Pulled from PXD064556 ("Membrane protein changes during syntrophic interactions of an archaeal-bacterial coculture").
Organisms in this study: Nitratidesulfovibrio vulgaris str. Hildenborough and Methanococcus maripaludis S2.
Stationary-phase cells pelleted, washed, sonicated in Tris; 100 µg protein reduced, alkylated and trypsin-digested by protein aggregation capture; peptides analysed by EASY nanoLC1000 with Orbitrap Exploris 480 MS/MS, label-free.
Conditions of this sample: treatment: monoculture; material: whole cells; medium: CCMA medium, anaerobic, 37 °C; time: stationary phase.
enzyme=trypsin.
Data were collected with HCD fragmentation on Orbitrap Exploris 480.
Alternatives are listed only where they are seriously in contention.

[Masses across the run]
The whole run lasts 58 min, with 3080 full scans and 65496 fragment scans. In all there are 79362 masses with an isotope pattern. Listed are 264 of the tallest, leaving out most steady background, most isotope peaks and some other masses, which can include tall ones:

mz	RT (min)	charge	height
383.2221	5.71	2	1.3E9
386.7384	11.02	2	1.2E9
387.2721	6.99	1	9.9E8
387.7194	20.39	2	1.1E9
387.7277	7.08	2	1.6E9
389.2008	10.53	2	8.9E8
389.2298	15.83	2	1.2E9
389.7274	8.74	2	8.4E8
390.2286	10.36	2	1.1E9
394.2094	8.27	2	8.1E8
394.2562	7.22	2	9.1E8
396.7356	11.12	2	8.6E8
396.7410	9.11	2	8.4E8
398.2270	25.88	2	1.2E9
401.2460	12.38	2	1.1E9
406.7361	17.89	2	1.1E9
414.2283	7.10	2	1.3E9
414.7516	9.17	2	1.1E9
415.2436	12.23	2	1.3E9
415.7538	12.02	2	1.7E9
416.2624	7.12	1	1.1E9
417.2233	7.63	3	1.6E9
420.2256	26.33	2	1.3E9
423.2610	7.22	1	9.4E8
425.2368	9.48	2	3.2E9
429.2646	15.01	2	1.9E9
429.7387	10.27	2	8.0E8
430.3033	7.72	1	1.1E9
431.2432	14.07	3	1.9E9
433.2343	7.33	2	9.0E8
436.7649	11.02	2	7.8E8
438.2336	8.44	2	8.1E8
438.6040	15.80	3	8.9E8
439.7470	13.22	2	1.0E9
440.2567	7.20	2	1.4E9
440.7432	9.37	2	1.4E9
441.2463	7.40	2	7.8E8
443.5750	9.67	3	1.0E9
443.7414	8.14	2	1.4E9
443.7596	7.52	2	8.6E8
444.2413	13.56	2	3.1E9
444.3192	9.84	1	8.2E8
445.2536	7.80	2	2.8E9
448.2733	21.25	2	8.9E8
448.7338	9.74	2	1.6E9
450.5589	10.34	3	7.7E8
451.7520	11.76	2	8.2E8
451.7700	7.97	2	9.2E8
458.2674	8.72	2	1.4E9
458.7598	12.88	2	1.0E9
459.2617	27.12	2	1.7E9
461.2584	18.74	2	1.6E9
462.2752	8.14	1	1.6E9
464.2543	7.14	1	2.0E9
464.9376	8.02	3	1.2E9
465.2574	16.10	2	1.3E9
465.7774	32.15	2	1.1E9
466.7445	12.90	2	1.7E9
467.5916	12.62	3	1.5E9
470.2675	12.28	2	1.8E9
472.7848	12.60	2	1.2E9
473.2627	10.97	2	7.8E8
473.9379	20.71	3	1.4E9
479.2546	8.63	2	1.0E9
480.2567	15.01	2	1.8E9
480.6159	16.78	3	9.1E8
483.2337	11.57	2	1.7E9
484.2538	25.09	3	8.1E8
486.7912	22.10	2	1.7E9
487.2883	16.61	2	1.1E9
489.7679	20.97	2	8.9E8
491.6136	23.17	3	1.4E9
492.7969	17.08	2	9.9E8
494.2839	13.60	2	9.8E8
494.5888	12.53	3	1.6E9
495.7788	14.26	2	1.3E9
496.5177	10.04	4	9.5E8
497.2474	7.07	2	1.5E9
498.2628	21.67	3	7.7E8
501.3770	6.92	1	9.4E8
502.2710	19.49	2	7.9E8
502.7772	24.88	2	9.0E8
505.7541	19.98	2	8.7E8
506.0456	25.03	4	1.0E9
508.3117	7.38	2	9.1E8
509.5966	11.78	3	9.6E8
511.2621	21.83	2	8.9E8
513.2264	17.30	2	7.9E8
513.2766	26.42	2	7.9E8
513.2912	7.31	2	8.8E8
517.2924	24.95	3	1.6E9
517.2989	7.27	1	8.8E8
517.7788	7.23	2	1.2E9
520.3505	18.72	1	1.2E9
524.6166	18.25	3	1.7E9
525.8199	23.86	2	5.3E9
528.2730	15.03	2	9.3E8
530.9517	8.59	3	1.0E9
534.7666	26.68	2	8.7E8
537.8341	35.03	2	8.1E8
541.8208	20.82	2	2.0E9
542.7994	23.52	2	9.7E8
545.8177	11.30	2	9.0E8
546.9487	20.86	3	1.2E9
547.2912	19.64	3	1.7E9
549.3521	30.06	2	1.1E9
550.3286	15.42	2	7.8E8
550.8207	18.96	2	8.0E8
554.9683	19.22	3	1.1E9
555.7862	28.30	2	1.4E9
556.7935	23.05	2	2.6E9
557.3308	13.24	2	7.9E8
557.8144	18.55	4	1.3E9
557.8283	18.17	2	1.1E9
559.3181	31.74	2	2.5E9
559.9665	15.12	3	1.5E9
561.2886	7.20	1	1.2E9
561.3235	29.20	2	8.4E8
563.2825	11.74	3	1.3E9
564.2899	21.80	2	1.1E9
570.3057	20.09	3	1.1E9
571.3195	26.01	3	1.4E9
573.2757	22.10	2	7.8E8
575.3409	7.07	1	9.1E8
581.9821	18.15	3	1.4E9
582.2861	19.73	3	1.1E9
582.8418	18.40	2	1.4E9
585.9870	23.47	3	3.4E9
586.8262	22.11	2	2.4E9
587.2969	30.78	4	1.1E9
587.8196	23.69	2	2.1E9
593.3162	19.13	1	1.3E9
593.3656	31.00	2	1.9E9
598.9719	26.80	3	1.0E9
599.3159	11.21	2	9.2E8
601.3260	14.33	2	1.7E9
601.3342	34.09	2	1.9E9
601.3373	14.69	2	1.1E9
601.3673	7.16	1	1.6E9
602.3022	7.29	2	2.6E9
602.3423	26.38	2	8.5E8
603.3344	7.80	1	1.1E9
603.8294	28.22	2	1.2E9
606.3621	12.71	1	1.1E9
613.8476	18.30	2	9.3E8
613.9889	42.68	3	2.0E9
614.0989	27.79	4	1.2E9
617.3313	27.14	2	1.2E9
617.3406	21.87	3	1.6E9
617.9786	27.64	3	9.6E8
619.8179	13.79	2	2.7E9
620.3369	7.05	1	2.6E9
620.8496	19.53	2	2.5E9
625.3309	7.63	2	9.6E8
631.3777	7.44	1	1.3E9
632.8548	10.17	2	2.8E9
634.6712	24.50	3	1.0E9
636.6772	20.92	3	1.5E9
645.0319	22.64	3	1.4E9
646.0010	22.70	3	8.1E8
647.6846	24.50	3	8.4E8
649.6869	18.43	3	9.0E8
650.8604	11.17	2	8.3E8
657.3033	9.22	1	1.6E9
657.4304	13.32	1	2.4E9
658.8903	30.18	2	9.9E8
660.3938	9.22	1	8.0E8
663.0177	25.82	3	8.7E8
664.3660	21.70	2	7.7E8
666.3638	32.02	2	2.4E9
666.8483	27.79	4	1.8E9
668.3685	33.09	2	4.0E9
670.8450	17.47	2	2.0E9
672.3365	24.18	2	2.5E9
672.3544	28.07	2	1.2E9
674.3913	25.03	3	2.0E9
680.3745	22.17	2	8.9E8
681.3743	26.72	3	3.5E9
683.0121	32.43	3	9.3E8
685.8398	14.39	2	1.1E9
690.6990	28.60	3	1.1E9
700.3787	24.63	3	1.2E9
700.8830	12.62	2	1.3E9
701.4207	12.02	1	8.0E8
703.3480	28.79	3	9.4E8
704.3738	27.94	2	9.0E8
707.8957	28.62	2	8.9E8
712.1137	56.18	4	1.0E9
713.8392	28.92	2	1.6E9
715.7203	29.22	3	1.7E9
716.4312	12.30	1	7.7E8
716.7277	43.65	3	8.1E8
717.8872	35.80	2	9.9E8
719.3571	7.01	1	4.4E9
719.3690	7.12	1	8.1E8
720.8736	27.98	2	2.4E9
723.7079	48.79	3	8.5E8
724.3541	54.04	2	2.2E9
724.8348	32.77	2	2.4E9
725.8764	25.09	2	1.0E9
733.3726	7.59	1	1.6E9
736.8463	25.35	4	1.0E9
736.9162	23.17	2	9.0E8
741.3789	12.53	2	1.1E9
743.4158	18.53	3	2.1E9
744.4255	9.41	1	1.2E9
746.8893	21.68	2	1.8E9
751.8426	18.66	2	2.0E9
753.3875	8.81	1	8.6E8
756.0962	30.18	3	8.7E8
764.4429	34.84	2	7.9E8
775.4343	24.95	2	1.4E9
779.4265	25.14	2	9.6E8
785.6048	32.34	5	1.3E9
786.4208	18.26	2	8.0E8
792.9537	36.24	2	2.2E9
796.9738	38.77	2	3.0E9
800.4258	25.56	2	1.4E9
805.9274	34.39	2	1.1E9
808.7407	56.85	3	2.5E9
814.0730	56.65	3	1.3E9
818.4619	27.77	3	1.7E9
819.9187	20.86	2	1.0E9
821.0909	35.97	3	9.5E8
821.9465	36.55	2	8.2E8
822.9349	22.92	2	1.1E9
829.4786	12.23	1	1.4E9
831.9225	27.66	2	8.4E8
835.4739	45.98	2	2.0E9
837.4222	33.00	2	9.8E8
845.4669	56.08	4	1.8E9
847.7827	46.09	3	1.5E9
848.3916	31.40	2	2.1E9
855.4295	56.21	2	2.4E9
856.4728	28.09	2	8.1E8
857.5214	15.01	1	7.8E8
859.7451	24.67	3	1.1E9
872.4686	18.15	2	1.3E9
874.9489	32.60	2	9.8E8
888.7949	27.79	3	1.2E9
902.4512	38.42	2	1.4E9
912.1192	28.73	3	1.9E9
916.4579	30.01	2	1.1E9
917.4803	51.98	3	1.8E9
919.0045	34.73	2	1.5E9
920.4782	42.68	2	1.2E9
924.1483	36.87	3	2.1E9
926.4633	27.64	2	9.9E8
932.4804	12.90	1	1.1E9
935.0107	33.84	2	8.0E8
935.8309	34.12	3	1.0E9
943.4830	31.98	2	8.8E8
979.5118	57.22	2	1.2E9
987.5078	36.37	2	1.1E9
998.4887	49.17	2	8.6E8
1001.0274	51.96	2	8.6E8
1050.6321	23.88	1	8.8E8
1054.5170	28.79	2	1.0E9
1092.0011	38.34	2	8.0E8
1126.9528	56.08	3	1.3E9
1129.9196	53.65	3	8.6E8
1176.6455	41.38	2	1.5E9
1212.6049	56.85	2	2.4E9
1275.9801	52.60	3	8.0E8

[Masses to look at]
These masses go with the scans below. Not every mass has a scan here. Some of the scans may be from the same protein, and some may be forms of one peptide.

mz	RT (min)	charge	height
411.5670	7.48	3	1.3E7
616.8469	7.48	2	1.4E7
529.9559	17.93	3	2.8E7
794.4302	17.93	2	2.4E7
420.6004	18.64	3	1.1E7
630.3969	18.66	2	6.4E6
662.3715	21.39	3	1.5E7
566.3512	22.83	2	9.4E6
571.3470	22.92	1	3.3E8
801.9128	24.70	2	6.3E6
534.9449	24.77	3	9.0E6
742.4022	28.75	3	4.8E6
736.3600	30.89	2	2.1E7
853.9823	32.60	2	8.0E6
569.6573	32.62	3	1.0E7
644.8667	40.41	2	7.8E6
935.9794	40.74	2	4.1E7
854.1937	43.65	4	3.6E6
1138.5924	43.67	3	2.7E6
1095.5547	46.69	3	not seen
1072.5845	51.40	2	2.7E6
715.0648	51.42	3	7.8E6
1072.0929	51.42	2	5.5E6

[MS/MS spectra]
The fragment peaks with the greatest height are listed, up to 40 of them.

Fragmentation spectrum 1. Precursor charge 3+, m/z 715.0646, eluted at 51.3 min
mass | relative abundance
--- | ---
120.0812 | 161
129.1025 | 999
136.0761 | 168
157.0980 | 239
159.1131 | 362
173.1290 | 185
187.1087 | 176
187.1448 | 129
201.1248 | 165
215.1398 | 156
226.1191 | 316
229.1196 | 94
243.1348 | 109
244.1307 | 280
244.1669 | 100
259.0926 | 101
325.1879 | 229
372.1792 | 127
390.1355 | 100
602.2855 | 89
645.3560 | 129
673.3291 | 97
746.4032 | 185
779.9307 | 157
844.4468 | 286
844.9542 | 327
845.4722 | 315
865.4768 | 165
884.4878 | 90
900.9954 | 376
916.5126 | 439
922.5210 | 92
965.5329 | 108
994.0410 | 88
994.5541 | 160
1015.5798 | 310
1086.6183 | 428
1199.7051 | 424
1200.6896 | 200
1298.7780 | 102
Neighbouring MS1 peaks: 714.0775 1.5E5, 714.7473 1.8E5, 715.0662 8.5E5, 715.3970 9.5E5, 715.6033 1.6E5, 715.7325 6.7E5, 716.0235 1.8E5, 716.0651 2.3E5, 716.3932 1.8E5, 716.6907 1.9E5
Identified fragments:
a2+	129.10
y9+	916.51
y11+	1086.62
y12+	1199.71
y17++	901.00
internal-VS-CO	159.11
y16++ M+1	844.95
b3-H2O+	226.12
y8+	845.47
y10+	1015.58
y16++	844.45
b3+	244.13
b2+	157.10
b4-H2O+	325.19
internal-VT-CO	173.13
y7+	746.40
internal-VS	187.11
internal-VT	201.12
y15++	779.93
internal-IE-CO	215.14
y6+	645.36
internal-IEE	372.18
internal-IE	243.13
y13+	1298.78
internal-EE	259.09
internal-EEM	390.14
y2+	244.17
y19++	994.04
Call: GVSVIEEMVLAVAVTTGDKPK
Confidence: strong, 85%

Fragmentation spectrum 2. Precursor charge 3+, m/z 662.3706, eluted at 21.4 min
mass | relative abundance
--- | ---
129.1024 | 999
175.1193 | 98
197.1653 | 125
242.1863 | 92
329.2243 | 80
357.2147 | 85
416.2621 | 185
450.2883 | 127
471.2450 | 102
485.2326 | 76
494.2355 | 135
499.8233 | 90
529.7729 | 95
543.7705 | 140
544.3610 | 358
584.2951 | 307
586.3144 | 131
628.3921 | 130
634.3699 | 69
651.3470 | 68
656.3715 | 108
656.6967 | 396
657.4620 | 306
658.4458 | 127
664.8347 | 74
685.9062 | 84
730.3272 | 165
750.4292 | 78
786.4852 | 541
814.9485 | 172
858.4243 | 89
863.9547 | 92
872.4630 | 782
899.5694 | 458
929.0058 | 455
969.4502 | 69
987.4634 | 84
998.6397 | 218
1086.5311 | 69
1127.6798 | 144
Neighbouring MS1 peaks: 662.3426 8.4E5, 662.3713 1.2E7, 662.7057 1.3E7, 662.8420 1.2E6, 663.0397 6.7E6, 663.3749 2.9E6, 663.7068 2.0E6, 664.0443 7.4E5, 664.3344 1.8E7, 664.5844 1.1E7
Identified fragments:
y14++	872.46
y6+	786.49
y7+	899.57
y15++	929.01
parent-NH3+++	656.70
y4+	544.36
y8+	998.64
y3+	416.26
y13++	814.95
b6+	730.33
y9+	1127.68
b9++	543.77
b8++	494.24
y10++	628.39
y7++	450.29
parent-H2O+++	656.37
internal-EVLE	471.25
y1+	175.12
y14-NH3++	863.95
b2+	242.19
y8++	499.82
b7+	858.42
b3+	357.21
y11++	685.91
b8+	987.46
y5++	329.22
y12++	750.43
b8-H2O++	485.23
b11++	664.83
b9+	1086.53
b8-H2O+	969.45
Call: KIDEEDKEVLEIKQLR
Confidence: weak, 50%
Alternatives: KIDEEDKEVLELKQLR (weak, 50%)

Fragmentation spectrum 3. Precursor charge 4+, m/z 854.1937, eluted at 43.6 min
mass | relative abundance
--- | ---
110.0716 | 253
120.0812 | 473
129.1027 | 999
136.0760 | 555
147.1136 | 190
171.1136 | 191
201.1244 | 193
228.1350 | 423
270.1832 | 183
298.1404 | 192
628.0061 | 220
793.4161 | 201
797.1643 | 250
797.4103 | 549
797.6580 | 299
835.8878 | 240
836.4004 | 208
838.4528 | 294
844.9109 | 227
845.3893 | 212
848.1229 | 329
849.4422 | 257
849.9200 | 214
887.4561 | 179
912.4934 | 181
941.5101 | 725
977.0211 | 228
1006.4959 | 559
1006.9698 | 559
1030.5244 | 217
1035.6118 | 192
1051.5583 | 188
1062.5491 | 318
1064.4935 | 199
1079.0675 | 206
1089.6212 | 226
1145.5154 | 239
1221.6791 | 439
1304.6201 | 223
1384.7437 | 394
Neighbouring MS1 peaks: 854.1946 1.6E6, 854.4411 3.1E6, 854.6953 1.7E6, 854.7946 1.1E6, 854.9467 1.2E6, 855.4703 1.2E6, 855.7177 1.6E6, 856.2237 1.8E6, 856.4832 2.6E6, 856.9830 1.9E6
Identified fragments:
y1-H2O+	129.10
y17++	941.51
b19-NH3++	1006.50
imm(Y)	136.08
y29++++ M+1	797.41
imm(F)	120.08
y11+	1221.68
b2+	228.14
y12+	1384.74
y29+++	1062.55
y29++++ M+2	797.66
parent-H2O++++	849.44
y29++++	797.16
y18++	977.02
y17+++	628.01
y20++	1079.07
internal-SI	201.12
internal-APE	298.14
y9+	1035.61
internal-IG	171.11
y1+	147.11
Call: LNPPDEDKFSIGFAPEASIYGETTINAFLKK isolated at M+1
Confidence: strong, 90%

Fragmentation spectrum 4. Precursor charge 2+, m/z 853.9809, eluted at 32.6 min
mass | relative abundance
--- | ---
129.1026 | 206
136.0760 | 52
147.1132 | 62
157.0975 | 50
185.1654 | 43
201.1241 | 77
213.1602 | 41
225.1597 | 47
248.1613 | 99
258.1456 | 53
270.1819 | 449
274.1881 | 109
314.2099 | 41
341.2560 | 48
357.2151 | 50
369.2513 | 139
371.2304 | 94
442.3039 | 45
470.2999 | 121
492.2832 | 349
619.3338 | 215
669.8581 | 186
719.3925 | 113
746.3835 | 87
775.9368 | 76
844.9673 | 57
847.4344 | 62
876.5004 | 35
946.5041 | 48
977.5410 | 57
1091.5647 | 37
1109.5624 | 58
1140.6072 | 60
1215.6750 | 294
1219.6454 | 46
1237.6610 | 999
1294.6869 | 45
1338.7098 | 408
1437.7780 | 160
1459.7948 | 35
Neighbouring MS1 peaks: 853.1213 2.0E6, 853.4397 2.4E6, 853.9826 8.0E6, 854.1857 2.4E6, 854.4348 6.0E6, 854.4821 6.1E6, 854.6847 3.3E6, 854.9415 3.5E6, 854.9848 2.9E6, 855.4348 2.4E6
Identified fragments:
y10+	1237.66
b3+	270.18
y11+	1338.71
y4+	492.28
b11+	1215.68
y10++	619.33
a2+	129.10
y11++	669.86
y12+	1437.78
b4+	369.25
b5+	470.30
y12++	719.39
y2+	248.16
y6-NH3+	746.38
internal-VT	201.12
y13++	775.94
y1+	147.11
y9+	1140.61
parent-H2O++	844.97
y8+	977.54
imm(Y)	136.08
b2+	157.10
a4+	341.26
y10-H2O+	1219.65
a5+	442.30
internal-VI-CO	185.17
internal-VI	213.16
internal-IVT	314.21
y7+	876.50
b13+	1459.79
Call: GVIVTPYTLRDPFTK
Confidence: very strong, 99%

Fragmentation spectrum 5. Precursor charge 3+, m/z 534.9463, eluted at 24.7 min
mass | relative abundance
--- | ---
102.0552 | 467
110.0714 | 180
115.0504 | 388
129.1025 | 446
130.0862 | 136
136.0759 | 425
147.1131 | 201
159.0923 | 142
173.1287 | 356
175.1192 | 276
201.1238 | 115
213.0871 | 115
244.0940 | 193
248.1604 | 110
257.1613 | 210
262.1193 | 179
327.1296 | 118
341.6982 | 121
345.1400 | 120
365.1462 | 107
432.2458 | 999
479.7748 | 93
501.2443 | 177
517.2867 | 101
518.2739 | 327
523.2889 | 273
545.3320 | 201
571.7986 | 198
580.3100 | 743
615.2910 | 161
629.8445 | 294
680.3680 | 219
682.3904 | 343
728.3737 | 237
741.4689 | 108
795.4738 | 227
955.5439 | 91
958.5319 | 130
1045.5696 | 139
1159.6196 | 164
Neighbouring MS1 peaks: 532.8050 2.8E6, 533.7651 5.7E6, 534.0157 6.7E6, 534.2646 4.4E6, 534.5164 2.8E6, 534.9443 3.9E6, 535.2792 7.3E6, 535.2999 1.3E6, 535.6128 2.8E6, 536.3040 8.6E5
Identified fragments:
y4+	432.25
y10++	580.31
imm(E)	102.06
y1-H2O+	129.10
imm(Y)	136.08
b2+	115.05
internal-TV-CO	173.13
y6+	682.39
y11++	629.84
y9++	523.29
y7+	795.47
y12++	680.37
y5+	545.33
y1+	147.11
y10-NH3++	571.80
b3+	244.09
imm(H)	110.07
internal-SYIH	501.24
y10+	1159.62
y3-H2O++	159.09
y9+	1045.57
y1-NH3+	130.09
y8+	958.53
y6++	341.70
b4+	345.14
b4-H2O+	327.13
internal-TV	201.12
y2+	248.16
internal-NSY	365.15
y8++	479.77
Call: GGETVNSYIHIPSTK
Confidence: very strong, 99%

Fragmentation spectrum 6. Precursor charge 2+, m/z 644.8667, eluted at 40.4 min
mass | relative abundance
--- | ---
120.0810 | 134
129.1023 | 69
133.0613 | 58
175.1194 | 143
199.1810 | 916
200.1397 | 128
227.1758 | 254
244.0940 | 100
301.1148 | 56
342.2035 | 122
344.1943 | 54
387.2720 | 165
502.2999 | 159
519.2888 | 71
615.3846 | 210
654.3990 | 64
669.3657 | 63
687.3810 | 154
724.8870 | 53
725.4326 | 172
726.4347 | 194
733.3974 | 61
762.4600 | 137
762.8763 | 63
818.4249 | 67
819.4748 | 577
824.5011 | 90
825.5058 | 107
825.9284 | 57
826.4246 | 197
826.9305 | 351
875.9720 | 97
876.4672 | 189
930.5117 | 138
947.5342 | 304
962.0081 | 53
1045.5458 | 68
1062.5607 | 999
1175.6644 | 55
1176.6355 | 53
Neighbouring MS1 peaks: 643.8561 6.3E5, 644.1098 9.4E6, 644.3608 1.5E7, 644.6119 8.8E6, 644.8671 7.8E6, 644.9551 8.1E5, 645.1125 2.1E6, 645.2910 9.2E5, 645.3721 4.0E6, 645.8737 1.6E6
Identified fragments:
y9+	1062.56
a2+	199.18
y7+	819.47
y8+	947.53
b2+	227.18
y5+	615.38
y3+	387.27
y4+	502.30
y1+	175.12
y8-NH3+	930.51
y6+	762.46
imm(F)	120.08
b3+	342.20
internal-DQ	244.09
internal-DQG	301.11
Call: LIDQGFLDLVR
Confidence: very strong, 99%

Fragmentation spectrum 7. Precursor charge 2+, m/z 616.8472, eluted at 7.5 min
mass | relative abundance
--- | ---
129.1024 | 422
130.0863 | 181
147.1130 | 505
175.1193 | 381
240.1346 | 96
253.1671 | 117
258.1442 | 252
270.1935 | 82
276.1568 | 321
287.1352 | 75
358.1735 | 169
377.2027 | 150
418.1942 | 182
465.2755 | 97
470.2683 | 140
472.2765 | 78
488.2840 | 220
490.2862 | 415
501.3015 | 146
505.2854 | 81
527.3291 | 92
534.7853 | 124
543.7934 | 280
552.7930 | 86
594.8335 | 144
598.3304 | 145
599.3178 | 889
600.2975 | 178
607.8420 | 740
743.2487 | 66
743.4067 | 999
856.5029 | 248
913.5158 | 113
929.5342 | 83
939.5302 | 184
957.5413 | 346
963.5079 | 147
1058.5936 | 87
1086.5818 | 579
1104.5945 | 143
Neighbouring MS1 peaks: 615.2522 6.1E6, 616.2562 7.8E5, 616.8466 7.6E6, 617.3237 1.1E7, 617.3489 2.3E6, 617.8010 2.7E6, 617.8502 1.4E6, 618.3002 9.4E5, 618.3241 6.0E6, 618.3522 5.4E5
Identified fragments:
b6+	743.41
parent-H2O++	607.84
b9+	1086.58
y1+	147.11
y1-H2O+	129.10
y4+	490.29
b8+	957.54
y2+	276.16
b9++	543.79
y2-H2O+	258.14
b7+	856.50
b8-H2O+	939.53
y1-NH3+	130.09
y3+	377.20
y8+	963.51
b8-H2O++	470.27
b9-H2O++	534.79
b2-NH3+	253.17
b4+	527.33
a9+	1058.59
b2+	270.19
y4-H2O+	472.28
Call: IRKETDLTEK
Confidence: very strong, 99%

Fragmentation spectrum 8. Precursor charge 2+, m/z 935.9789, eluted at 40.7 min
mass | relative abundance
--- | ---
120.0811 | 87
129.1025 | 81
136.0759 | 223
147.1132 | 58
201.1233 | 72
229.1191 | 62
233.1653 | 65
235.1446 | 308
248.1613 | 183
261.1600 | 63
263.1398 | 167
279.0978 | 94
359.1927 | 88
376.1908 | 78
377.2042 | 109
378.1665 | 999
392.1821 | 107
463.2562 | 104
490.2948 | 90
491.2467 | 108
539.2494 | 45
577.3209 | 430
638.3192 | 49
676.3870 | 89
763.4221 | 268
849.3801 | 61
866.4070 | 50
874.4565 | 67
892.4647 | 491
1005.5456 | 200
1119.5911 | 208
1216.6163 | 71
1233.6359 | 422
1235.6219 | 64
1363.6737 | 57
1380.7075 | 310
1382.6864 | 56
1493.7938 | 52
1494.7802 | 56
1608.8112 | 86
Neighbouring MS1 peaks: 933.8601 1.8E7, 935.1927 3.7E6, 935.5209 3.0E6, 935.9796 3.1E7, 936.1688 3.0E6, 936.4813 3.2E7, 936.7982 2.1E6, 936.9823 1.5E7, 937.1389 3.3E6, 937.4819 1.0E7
Identified fragments:
b3+	378.17
y8+	892.46
y5+	577.32
y11+	1233.64
y12+	1380.71
a2+	235.14
y7+	763.42
imm(Y)	136.08
y10+	1119.59
y9+	1005.55
y2+	248.16
b2+	263.14
y3+	377.20
b4+	491.25
internal-YDL	392.18
a4+	463.26
internal-YD	279.10
y6+	676.39
y3-H2O+	359.19
imm(F)	120.08
y14+	1608.81
y1-H2O+	129.10
internal-DLF	376.19
internal-SL	201.12
y11-NH3+	1216.62
y8-H2O+	874.46
internal-LF-CO	233.17
internal-LF	261.16
internal-DL	229.12
b7-NH3+	849.38
y1+	147.11
y13+	1493.79
b7+	866.41
b5+	638.32
internal-YDLF	539.25
Call: VYDLFNNIESVSLETK
Confidence: very strong, 99%

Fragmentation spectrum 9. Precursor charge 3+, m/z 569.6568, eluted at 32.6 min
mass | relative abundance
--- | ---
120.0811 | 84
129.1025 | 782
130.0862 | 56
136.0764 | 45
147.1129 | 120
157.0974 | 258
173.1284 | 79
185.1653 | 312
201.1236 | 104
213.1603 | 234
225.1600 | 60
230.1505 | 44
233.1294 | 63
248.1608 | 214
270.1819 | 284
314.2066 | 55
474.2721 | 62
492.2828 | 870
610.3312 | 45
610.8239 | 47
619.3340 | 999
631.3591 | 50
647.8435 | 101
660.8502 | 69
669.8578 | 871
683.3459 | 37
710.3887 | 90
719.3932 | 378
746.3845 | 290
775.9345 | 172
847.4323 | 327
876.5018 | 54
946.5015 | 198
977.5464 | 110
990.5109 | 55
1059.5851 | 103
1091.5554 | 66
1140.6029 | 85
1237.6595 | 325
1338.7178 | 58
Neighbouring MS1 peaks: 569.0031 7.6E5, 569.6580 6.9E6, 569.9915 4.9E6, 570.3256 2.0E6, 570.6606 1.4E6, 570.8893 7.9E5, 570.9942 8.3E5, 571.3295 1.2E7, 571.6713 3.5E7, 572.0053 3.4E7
Same neutral mass as scan 4, at another charge and at about the same time. Recurring here: that scan's y8+, y9+, y10+, y10++, y11+, y11++, y12++ and y13++.
Identified fragments:
y10++	619.33
y11++	669.86
y4+	492.28
a2+	129.10
y12++	719.39
y10+	1237.66
internal-VI-CO	185.17
y6-NH3+	746.38
b3+	270.18
b2+	157.10
internal-VI	213.16
y2+	248.16
y13++	775.93
y1+	147.11
y8+	977.55
internal-VT	201.12
y12-H2O++	710.39
y9+	1140.60
imm(F)	120.08
internal-VT-CO	173.13
y11-H2O++	660.85
y4-H2O+	474.27
y11+	1338.72
y1-NH3+	130.09
internal-IVT	314.21
y7+	876.50
internal-PYTLR	631.36
y10-NH3++	610.82
y10-H2O++	610.33
imm(Y)	136.08
y2-H2O+	230.15
Call: GVIVTPYTLRDPFTK
Confidence: very strong, 99%

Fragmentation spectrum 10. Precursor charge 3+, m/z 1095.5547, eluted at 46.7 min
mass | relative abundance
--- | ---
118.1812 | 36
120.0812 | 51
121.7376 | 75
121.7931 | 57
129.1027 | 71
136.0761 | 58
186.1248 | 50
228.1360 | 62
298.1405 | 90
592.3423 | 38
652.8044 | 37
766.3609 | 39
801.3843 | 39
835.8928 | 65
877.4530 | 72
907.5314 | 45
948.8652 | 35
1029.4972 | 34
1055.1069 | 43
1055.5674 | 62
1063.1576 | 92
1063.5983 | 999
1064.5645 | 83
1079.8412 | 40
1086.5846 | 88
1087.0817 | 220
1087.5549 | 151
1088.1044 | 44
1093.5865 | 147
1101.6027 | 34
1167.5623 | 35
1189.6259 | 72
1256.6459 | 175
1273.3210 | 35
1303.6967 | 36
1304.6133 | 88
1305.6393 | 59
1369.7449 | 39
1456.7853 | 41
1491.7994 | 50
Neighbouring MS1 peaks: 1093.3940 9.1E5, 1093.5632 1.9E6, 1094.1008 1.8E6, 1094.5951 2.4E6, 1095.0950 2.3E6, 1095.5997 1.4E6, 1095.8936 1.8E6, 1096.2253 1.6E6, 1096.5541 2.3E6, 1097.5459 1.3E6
Identified fragments:
y11+	1256.65
y10+	1093.59
internal-APE	298.14
y16++	877.45
y1-H2O+	129.10
b2+	228.14
imm(Y)	136.08
imm(F)	120.08
y8+	907.53
y13+	1456.79
b14++	766.36
y12+	1369.74
y5+	592.34
Call: LNPPDEDKFSIGFAPEASIYGETTINAFLK
Confidence: strong, 90%

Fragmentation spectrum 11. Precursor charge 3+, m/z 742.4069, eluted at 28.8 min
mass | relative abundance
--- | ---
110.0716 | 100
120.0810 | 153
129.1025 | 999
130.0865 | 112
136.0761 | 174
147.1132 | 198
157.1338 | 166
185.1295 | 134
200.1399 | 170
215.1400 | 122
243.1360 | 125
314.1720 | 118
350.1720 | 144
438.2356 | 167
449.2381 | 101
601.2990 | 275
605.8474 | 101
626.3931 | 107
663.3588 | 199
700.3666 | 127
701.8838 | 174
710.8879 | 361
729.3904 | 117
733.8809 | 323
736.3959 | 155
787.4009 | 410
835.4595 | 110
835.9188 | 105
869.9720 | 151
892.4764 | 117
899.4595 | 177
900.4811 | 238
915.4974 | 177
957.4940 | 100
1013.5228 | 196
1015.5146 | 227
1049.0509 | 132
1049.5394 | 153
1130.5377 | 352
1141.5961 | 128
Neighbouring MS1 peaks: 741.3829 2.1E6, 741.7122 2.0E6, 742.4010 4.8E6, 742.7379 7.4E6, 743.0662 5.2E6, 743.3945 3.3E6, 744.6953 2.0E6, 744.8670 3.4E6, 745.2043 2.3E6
Identified fragments:
y1-H2O+	129.10
y7+	787.40
b13-H2O++	710.89
y10+	1130.54
y5+	601.30
y8+	900.48
y9+	1015.51
b12++	663.36
y1+	147.11
y18++	1013.52
imm(Y)	136.08
b2+	200.14
y4+	438.24
internal-AL-CO	157.13
parent-H2O+++	736.40
imm(F)	120.08
internal-SVY	350.17
internal-AL	185.13
y19++	1049.05
y6+	700.37
internal-LE	243.14
internal-LE-CO	215.14
internal-ALE	314.17
y16++	892.48
y1-NH3+	130.09
b6+	626.39
y15++	835.92
b11++	605.85
b18-H2O++	957.49
Call: KALEIAKNNLDDISVYGSFK
Confidence: strong, 90%

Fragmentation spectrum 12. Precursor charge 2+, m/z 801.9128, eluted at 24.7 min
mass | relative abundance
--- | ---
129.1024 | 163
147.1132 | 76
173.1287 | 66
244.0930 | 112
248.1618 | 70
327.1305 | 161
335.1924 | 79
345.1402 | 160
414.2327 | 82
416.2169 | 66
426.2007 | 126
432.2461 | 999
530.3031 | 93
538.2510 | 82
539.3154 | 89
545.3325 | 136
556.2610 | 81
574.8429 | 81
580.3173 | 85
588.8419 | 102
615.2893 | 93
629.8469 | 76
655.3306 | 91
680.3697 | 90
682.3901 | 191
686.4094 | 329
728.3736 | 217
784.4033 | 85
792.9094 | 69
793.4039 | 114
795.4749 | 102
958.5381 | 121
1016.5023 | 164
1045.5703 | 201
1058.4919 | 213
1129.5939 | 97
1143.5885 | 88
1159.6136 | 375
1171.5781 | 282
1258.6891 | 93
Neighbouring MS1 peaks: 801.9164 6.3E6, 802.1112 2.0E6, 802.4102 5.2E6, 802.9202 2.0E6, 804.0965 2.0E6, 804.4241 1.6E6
The same neutral mass as scan 5, in a different charge state and at about the same time. Shared peaks include scan 5's y5+, y6+, y7+, y8+, y9+, y10+, y11++ and y12++.
Identified fragments:
y4+	432.25
y10+	1159.61
b11+	1171.58
b10+	1058.49
y9+	1045.57
y6+	682.39
y1-H2O+	129.10
b4-H2O+	327.13
b4+	345.14
y5+	545.33
b5-H2O+	426.20
y8+	958.54
parent-NH3++	793.40
b3+	244.09
y7+	795.47
y11+	1258.69
y12++	680.37
a11+	1143.59
y4-H2O+	414.23
y3+	335.19
y11++	629.85
y1+	147.11
y2+	248.16
parent-H2O++	792.91
Call: GGETVNSYIHIPSTK
Confidence: very strong, 99%

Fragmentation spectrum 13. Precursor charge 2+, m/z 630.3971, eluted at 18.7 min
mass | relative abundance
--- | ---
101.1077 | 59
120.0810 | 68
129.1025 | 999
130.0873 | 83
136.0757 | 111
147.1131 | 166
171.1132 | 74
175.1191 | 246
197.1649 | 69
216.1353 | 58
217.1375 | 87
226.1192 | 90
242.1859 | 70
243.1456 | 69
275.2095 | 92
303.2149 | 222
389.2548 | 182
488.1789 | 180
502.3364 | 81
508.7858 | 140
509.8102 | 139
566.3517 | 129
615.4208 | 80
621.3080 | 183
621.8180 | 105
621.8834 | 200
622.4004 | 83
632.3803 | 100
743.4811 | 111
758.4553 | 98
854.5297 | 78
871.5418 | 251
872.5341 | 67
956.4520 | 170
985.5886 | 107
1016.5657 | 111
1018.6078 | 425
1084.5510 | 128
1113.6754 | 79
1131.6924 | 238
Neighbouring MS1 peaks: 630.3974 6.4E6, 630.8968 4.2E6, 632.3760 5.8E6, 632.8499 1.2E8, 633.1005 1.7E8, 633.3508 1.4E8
Identified fragments:
y1-H2O+	129.10
y8+	1018.61
b7+	871.54
y9+	1131.69
parent-NH3++	621.88
b3+	389.25
y1+	147.11
y8++	509.81
y9++	566.35
y6+	743.48
b8+	985.59
b6+	758.46
y2+	275.21
y1-NH3+	130.09
y4+	502.34
y5+	615.42
b9+	1113.68
b7-NH3+	854.53
b2+	242.19
internal-NK	243.15
imm(F)	120.08
a1+	101.11
Call: KLFQQLLNKK
Confidence: very strong, 99%

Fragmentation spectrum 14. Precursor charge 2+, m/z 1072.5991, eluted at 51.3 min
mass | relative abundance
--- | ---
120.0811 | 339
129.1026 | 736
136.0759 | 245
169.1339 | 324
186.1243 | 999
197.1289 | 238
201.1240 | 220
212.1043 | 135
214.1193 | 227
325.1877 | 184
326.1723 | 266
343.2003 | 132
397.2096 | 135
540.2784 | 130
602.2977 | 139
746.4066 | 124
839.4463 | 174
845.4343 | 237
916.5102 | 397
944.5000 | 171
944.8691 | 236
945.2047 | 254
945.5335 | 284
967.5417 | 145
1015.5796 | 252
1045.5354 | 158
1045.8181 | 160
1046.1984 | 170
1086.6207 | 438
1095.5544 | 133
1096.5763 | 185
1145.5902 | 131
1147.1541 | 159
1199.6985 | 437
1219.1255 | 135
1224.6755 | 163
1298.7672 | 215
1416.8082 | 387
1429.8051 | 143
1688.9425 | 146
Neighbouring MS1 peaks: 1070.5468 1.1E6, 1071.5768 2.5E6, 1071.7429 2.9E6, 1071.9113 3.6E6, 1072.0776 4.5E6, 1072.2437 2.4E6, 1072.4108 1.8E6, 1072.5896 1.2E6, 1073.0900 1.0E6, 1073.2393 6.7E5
Identified fragments:
a2+	129.10
y11+	1086.62
y12+	1199.70
y9+	916.51
y10+	1015.58
y13+	1298.77
b4-H2O+	325.19
y14+	1429.81
b4+	343.20
y7+	746.41
Call: GVSVIEEMVLAVAVTSGEKPK isolated at M+1
Confidence: weak, 55%
Alternatives: GVSVIEEMVLAVAVTTGDKPK isolated at M+1 (very weak, 35%)

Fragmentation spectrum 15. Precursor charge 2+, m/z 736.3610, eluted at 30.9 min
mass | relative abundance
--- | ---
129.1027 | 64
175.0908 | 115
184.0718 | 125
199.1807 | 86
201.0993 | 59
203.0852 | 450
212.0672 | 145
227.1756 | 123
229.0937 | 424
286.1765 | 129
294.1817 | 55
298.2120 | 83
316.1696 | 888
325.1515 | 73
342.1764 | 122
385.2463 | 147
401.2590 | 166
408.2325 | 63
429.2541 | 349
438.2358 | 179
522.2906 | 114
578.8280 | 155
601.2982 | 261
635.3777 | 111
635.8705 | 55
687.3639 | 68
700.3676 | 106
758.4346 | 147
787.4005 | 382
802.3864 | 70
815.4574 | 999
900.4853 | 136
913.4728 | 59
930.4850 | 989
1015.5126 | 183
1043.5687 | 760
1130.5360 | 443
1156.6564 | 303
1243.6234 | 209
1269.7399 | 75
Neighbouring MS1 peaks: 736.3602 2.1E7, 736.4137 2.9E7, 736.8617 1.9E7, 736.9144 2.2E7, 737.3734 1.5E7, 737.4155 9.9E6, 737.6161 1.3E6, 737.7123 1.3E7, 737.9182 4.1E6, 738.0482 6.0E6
Relative to scan 11, this peptide measures about 753.49 Da lighter. The peaks in common include that scan's y4+, y5+, y6+, y7+, y8+, y9+ and y10+.
Identified fragments:
y10+	1130.54
b2+	229.09
y7+	787.40
y5+	601.30
y11+	1243.62
y9+	1015.51
y4+	438.24
b2-NH3+	212.07
y8+	900.49
b3+	342.18
y6+	700.37
b3-NH3+	325.15
y1-H2O+	129.10
a2+	201.10
y2+	294.18
Call: NNLDDISVYGSFK
Confidence: very strong, 99%
Likely interfering peptide: MALLIDGPNMLRK/2 at m/z 736.41, with b2+ 203.09, b3+ 316.17, b4+ 429.25, y6+ 758.43, y7+ 815.46, y8+ 930.49, y9+ 1043.57, y10+ 1156.66, y11+ 1269.74

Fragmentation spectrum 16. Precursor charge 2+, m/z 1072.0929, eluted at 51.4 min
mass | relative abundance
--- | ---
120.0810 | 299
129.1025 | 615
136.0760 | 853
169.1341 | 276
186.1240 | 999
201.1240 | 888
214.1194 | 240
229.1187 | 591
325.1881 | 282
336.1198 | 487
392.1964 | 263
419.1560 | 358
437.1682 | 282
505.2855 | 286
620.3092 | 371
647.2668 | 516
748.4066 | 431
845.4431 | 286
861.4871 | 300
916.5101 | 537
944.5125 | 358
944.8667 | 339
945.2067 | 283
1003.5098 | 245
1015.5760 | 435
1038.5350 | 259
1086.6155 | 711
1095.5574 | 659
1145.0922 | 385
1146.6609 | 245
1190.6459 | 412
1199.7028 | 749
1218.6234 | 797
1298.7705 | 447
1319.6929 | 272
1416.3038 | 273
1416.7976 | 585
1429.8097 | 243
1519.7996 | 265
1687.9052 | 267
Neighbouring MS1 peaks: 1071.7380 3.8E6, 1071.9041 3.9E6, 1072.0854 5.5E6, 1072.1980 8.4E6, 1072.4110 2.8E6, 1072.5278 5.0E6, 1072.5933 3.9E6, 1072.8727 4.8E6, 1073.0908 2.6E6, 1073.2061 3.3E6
Same neutral mass as scan 1, at another charge and at about the same time. The peaks in common include that scan's y9+, y10+, y11+, y12+ and y13+.
Identified fragments:
y12+	1199.70
y11+	1086.62
a2+	129.10
y9+	916.51
y13+	1298.77
y10+	1015.58
b4-H2O+	325.19
y16+	1687.91
y14+	1429.81
Call: GVSVIEEMVLAVAVTTGDKPK
Confidence: strong, 85%

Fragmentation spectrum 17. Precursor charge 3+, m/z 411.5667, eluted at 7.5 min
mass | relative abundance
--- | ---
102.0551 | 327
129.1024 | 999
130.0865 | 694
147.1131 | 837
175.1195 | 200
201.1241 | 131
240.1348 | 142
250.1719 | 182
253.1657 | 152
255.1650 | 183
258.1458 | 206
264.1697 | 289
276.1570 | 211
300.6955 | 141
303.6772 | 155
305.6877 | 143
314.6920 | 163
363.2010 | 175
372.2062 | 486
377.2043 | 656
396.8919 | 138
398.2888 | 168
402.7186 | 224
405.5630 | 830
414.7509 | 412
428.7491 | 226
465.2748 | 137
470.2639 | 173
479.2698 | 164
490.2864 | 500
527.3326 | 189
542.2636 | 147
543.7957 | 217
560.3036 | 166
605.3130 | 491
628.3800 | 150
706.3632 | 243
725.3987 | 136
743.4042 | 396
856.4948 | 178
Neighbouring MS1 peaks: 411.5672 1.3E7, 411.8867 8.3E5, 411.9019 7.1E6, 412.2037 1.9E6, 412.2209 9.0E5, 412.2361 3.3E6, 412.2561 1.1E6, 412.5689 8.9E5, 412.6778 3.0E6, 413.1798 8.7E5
Same neutral mass as scan 7, at another charge and at about the same time. The peaks in common include scan 7's b4+, b6+, b7+, b9++, y1+, y2+, y3+ and y4+.
Identified fragments:
y1-H2O+	129.10
y1+	147.11
parent-H2O+++	405.56
y1-NH3+	130.09
y3+	377.20
y4+	490.29
y5+	605.31
b6++	372.21
b6+	743.40
imm(E)	102.06
b4++	264.17
y6+	706.36
b7++	428.75
b9++	543.80
y2+	276.16
y2-H2O+	258.15
b4+	527.33
b4-H2O++	255.17
b7+	856.49
b6-H2O++	363.20
b8-H2O++	470.26
b3+	398.29
y9++	560.30
b8++	479.27
b5++	314.69
b2-NH3+	253.17
b5+	628.38
b5-H2O++	305.69
b6-H2O+	725.40
Call: IRKETDLTEK
Confidence: very strong, 99%

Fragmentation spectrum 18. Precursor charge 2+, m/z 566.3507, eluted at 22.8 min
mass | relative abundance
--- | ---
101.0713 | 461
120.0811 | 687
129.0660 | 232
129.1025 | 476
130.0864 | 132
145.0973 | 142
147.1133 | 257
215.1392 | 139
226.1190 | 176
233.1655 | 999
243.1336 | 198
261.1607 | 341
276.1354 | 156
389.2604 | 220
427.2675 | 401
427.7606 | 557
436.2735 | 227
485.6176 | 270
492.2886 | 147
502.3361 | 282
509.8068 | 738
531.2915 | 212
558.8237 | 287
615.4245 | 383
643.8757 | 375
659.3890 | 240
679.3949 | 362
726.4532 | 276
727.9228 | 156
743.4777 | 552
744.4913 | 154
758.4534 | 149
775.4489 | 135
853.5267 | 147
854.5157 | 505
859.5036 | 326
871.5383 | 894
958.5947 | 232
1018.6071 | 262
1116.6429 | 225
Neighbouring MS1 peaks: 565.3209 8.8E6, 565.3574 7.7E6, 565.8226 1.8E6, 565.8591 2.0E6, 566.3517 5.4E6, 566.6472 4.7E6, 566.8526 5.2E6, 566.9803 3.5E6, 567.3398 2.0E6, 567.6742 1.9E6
Compared with scan 13, the neutral mass is about 128.09 Da lighter. The peaks in common include scan 13's y1+, y4+, y5+, y6+, y8+ and y8++. Shifted by that mass: scan 13's b3+ to 261.16 (b2+ here).
Identified fragments:
a2+	233.17
y7+	871.54
y8++	509.81
imm(F)	120.08
y7-NH3++	427.76
y6+	743.48
y7-NH3+	854.52
y1-H2O+	129.10
imm(Q)	101.07
y5+	615.42
b2+	261.16
y4+	502.34
y6-NH3+	726.45
y8+	1018.61
y1+	147.11
y7++	436.27
internal-FQ	276.14
y1-NH3+	130.09
Call: LFQQLLNKK
Confidence: very strong, 99%
Likely interfering peptide: GADPAGISAVTVKGDIAR/3 at m/z 566.65, with b2+ 129.07, y5+ 531.29, y6+ 659.39, y7+ 758.45, y8+ 859.50, y11+ 1116.64

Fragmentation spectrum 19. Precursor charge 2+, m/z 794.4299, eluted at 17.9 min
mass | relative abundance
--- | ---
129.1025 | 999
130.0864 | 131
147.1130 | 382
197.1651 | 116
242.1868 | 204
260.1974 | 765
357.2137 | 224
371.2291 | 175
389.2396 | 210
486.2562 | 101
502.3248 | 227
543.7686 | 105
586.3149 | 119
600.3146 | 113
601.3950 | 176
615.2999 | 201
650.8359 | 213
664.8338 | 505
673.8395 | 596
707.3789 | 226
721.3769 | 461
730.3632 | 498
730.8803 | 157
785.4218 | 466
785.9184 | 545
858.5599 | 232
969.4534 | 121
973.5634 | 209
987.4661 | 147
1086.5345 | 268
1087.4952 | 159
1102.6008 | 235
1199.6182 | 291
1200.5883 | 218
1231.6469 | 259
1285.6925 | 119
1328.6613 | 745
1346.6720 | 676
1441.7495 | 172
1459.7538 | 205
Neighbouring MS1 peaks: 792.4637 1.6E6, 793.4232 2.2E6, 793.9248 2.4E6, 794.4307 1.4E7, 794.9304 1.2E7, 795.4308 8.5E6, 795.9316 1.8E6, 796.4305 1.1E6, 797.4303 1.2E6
Identified fragments:
y1-H2O+	129.10
y2+	260.20
b11+	1328.66
y11+	1346.67
y11++	673.84
parent-NH3++	785.92
b11++	664.83
parent-H2O++	785.42
b12++	721.38
y1+	147.11
b10+	1199.62
b9+	1086.53
y10+	1231.65
y9+	1102.60
y4+	502.32
b3+	357.21
y3+	389.24
y8+	973.56
y12+	1459.75
b2+	242.19
b5+	615.30
y5+	601.40
y3-H2O+	371.23
b12+	1441.75
b8+	987.47
y1-NH3+	130.09
b8-H2O+	969.45
b10++	600.31
b9++	543.77
b4+	486.26
Call: KIDEEDKEVLEIK
Confidence: weak, 50%
Alternatives: KIDEEDKEVLELK (weak, 50%)

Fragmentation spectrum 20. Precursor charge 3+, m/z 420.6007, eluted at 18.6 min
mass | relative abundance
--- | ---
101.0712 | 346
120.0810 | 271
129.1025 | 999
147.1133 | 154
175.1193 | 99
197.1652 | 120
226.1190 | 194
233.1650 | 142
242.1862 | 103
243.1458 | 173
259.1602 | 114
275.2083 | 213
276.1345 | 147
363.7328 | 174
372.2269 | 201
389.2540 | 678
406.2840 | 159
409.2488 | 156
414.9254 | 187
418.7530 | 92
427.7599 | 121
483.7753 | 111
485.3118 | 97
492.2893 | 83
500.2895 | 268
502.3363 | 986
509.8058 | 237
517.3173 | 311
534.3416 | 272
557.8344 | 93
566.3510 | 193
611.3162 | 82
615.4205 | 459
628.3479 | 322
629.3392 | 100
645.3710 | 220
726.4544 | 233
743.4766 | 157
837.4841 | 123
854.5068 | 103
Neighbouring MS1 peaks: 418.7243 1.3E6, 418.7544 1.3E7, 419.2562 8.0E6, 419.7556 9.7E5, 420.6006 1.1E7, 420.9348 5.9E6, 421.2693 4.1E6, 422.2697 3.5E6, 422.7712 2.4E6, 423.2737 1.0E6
The same neutral mass as scan 13, at another charge and at about the same time. Recurring here: scan 13's b3+, y1+, y2+, y4+, y5+, y6+, y8++ and y9++.
Identified fragments:
y1-H2O+	129.10
y4+	502.34
b3+	389.25
y5+	615.42
imm(Q)	101.07
b5-NH3+	628.35
b4+	517.32
imm(F)	120.08
b4-NH3+	500.29
y8++	509.81
y6-NH3+	726.45
b5+	645.37
y2+	275.21
b3-NH3+	372.23
y9++	566.35
parent-NH3+++	414.93
y6-NH3++	363.73
internal-NK	243.15
y6+	743.48
y1+	147.11
internal-FQ	276.13
b7-NH3++	427.76
b4++	259.16
b7-NH3+	854.51
b2+	242.19
y4-NH3+	485.31
y9-NH3++	557.83
Call: KLFQQLLNKK
Confidence: very strong, 99%

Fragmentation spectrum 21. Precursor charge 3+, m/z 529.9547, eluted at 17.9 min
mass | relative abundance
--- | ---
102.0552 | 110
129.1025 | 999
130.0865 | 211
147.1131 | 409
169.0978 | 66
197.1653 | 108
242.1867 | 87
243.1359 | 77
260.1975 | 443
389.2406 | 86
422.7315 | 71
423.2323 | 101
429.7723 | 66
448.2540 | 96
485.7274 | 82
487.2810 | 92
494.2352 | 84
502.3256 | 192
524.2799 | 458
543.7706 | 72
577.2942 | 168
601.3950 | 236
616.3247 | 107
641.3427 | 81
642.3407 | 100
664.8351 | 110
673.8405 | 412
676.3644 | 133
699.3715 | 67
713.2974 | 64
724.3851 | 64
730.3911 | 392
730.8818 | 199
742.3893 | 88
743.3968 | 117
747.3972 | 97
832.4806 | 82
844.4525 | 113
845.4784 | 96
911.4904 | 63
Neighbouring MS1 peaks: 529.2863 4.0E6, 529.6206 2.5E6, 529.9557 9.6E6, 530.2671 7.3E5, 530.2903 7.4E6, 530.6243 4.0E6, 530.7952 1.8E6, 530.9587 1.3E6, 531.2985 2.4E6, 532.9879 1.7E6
Identified fragments:
y1-H2O+	129.10
parent-NH3+++	524.28
y2+	260.20
y11++	673.84
y1+	147.11
y5+	601.40
y1-NH3+	130.09
y4+	502.33
b11++	664.84
imm(E)	102.06
y10++	616.32
y8++	487.28
b2+	242.19
y3+	389.24
b8++	494.24
b8-NH3++	485.73
internal-LE	243.14
b9++	543.77
y7++	429.77
b6-NH3+	713.30
Call: KIDEEDKEVLEIK
Confidence: weak, 50%
Alternatives: KIDEEDKEVLELK (weak, 50%)

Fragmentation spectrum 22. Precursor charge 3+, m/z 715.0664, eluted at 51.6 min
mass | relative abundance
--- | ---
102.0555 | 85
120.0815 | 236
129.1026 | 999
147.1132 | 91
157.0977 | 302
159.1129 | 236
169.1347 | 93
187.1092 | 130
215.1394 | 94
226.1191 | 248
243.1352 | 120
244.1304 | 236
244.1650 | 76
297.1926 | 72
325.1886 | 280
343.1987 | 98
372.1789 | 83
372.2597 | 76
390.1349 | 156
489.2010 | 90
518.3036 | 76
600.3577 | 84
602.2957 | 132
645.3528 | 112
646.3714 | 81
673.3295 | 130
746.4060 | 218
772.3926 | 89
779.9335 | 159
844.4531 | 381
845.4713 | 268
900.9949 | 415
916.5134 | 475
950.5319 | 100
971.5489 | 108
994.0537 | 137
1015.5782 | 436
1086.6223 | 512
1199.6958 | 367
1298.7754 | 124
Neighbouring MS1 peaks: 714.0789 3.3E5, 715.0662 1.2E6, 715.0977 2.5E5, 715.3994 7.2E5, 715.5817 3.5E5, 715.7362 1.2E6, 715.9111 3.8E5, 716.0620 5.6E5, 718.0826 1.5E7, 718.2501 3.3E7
Same precursor as scan 1 and at about the same time. The peaks in common include that scan's y10+, y11+, y12+, y13+, y15++, y16++, y17++ and y19++.
Identified fragments:
a2+	129.10
y11+	1086.62
y9+	916.51
y10+	1015.58
y17++	900.99
y16++	844.45
y12+	1199.70
b2+	157.10
b4-H2O+	325.19
y8+	845.47
b3-H2O+	226.12
b3+	244.13
internal-VS-CO	159.11
y7+	746.41
y15++	779.93
internal-EEM	390.13
y19++	994.05
internal-VS	187.11
y13+	1298.78
internal-IE	243.14
y6+	645.35
y18++	950.53
b4+	343.20
internal-IE-CO	215.14
y1+	147.11
internal-EEMV	489.20
imm(E)	102.06
y12++	600.36
internal-IEE	372.18
y3+	372.26
y2+	244.17
Call: GVSVIEEMVLAVAVTTGDKPK
Confidence: strong, 85%

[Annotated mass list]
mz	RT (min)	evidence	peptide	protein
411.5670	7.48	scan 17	IRKETDLTEK	Conserved hypothetical archaeal protein (Q6LYQ4)
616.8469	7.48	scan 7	IRKETDLTEK	Conserved hypothetical archaeal protein (Q6LYQ4)
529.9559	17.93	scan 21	KIDEEDKEVLEIK (I or L uncertain)	Conserved hypothetical archaeal protein (Q6LYQ4)
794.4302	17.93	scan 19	KIDEEDKEVLEIK (I or L uncertain)	Conserved hypothetical archaeal protein (Q6LYQ4)
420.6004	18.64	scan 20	KLFQQLLNKK	Conserved hypothetical archaeal protein (Q6LYQ4)
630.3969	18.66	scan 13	KLFQQLLNKK	Conserved hypothetical archaeal protein (Q6LYQ4)
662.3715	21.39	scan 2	KIDEEDKEVLEIKQLR (I or L uncertain)	Conserved hypothetical archaeal protein (Q6LYQ4)
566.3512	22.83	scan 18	LFQQLLNKK	Conserved hypothetical archaeal protein (Q6LYQ4)
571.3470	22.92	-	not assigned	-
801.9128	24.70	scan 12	GGETVNSYIHIPSTK	Conserved hypothetical archaeal protein (Q6LYQ4)
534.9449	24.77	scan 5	GGETVNSYIHIPSTK	Conserved hypothetical archaeal protein (Q6LYQ4)
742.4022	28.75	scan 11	KALEIAKNNLDDISVYGSFK	Conserved hypothetical archaeal protein (Q6LYQ4)
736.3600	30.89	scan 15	NNLDDISVYGSFK	Conserved hypothetical archaeal protein (Q6LYQ4)
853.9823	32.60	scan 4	GVIVTPYTLRDPFTK	Conserved hypothetical archaeal protein (Q6LYQ4)
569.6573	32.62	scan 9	GVIVTPYTLRDPFTK	Conserved hypothetical archaeal protein (Q6LYQ4)
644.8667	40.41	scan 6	LIDQGFLDLVR	Conserved hypothetical archaeal protein (Q6LYQ4)
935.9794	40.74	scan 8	VYDLFNNIESVSLETK	Conserved hypothetical archaeal protein (Q6LYQ4)
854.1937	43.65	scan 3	LNPPDEDKFSIGFAPEASIYGETTINAFLKK isolated at M+1	Conserved hypothetical archaeal protein (Q6LYQ4)
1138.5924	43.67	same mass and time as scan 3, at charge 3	LNPPDEDKFSIGFAPEASIYGETTINAFLKK isolated at M+1	Conserved hypothetical archaeal protein (Q6LYQ4)
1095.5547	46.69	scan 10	LNPPDEDKFSIGFAPEASIYGETTINAFLK	Conserved hypothetical archaeal protein (Q6LYQ4)
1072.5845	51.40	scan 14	GVSVIEEMVLAVAVTSGEKPK isolated at M+1 (uncertain)	Conserved hypothetical archaeal protein (Q6LYQ4), if the peptide is right
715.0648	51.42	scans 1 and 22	GVSVIEEMVLAVAVTTGDKPK	-
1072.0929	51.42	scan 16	GVSVIEEMVLAVAVTTGDKPK	-

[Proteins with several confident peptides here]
- Scans 2, 3, 4, 5, 6, 7, 8, 9, 10, 11, 12, 13, 15, 17, 18, 19, 20 and 21: 13 peptides of Conserved hypothetical archaeal protein (MMP0934, Q6LYQ4). These scans cover residues 14-28, 67-126, 182-228 and 316-336 of its 348 residues. Scan 14 may belong here too.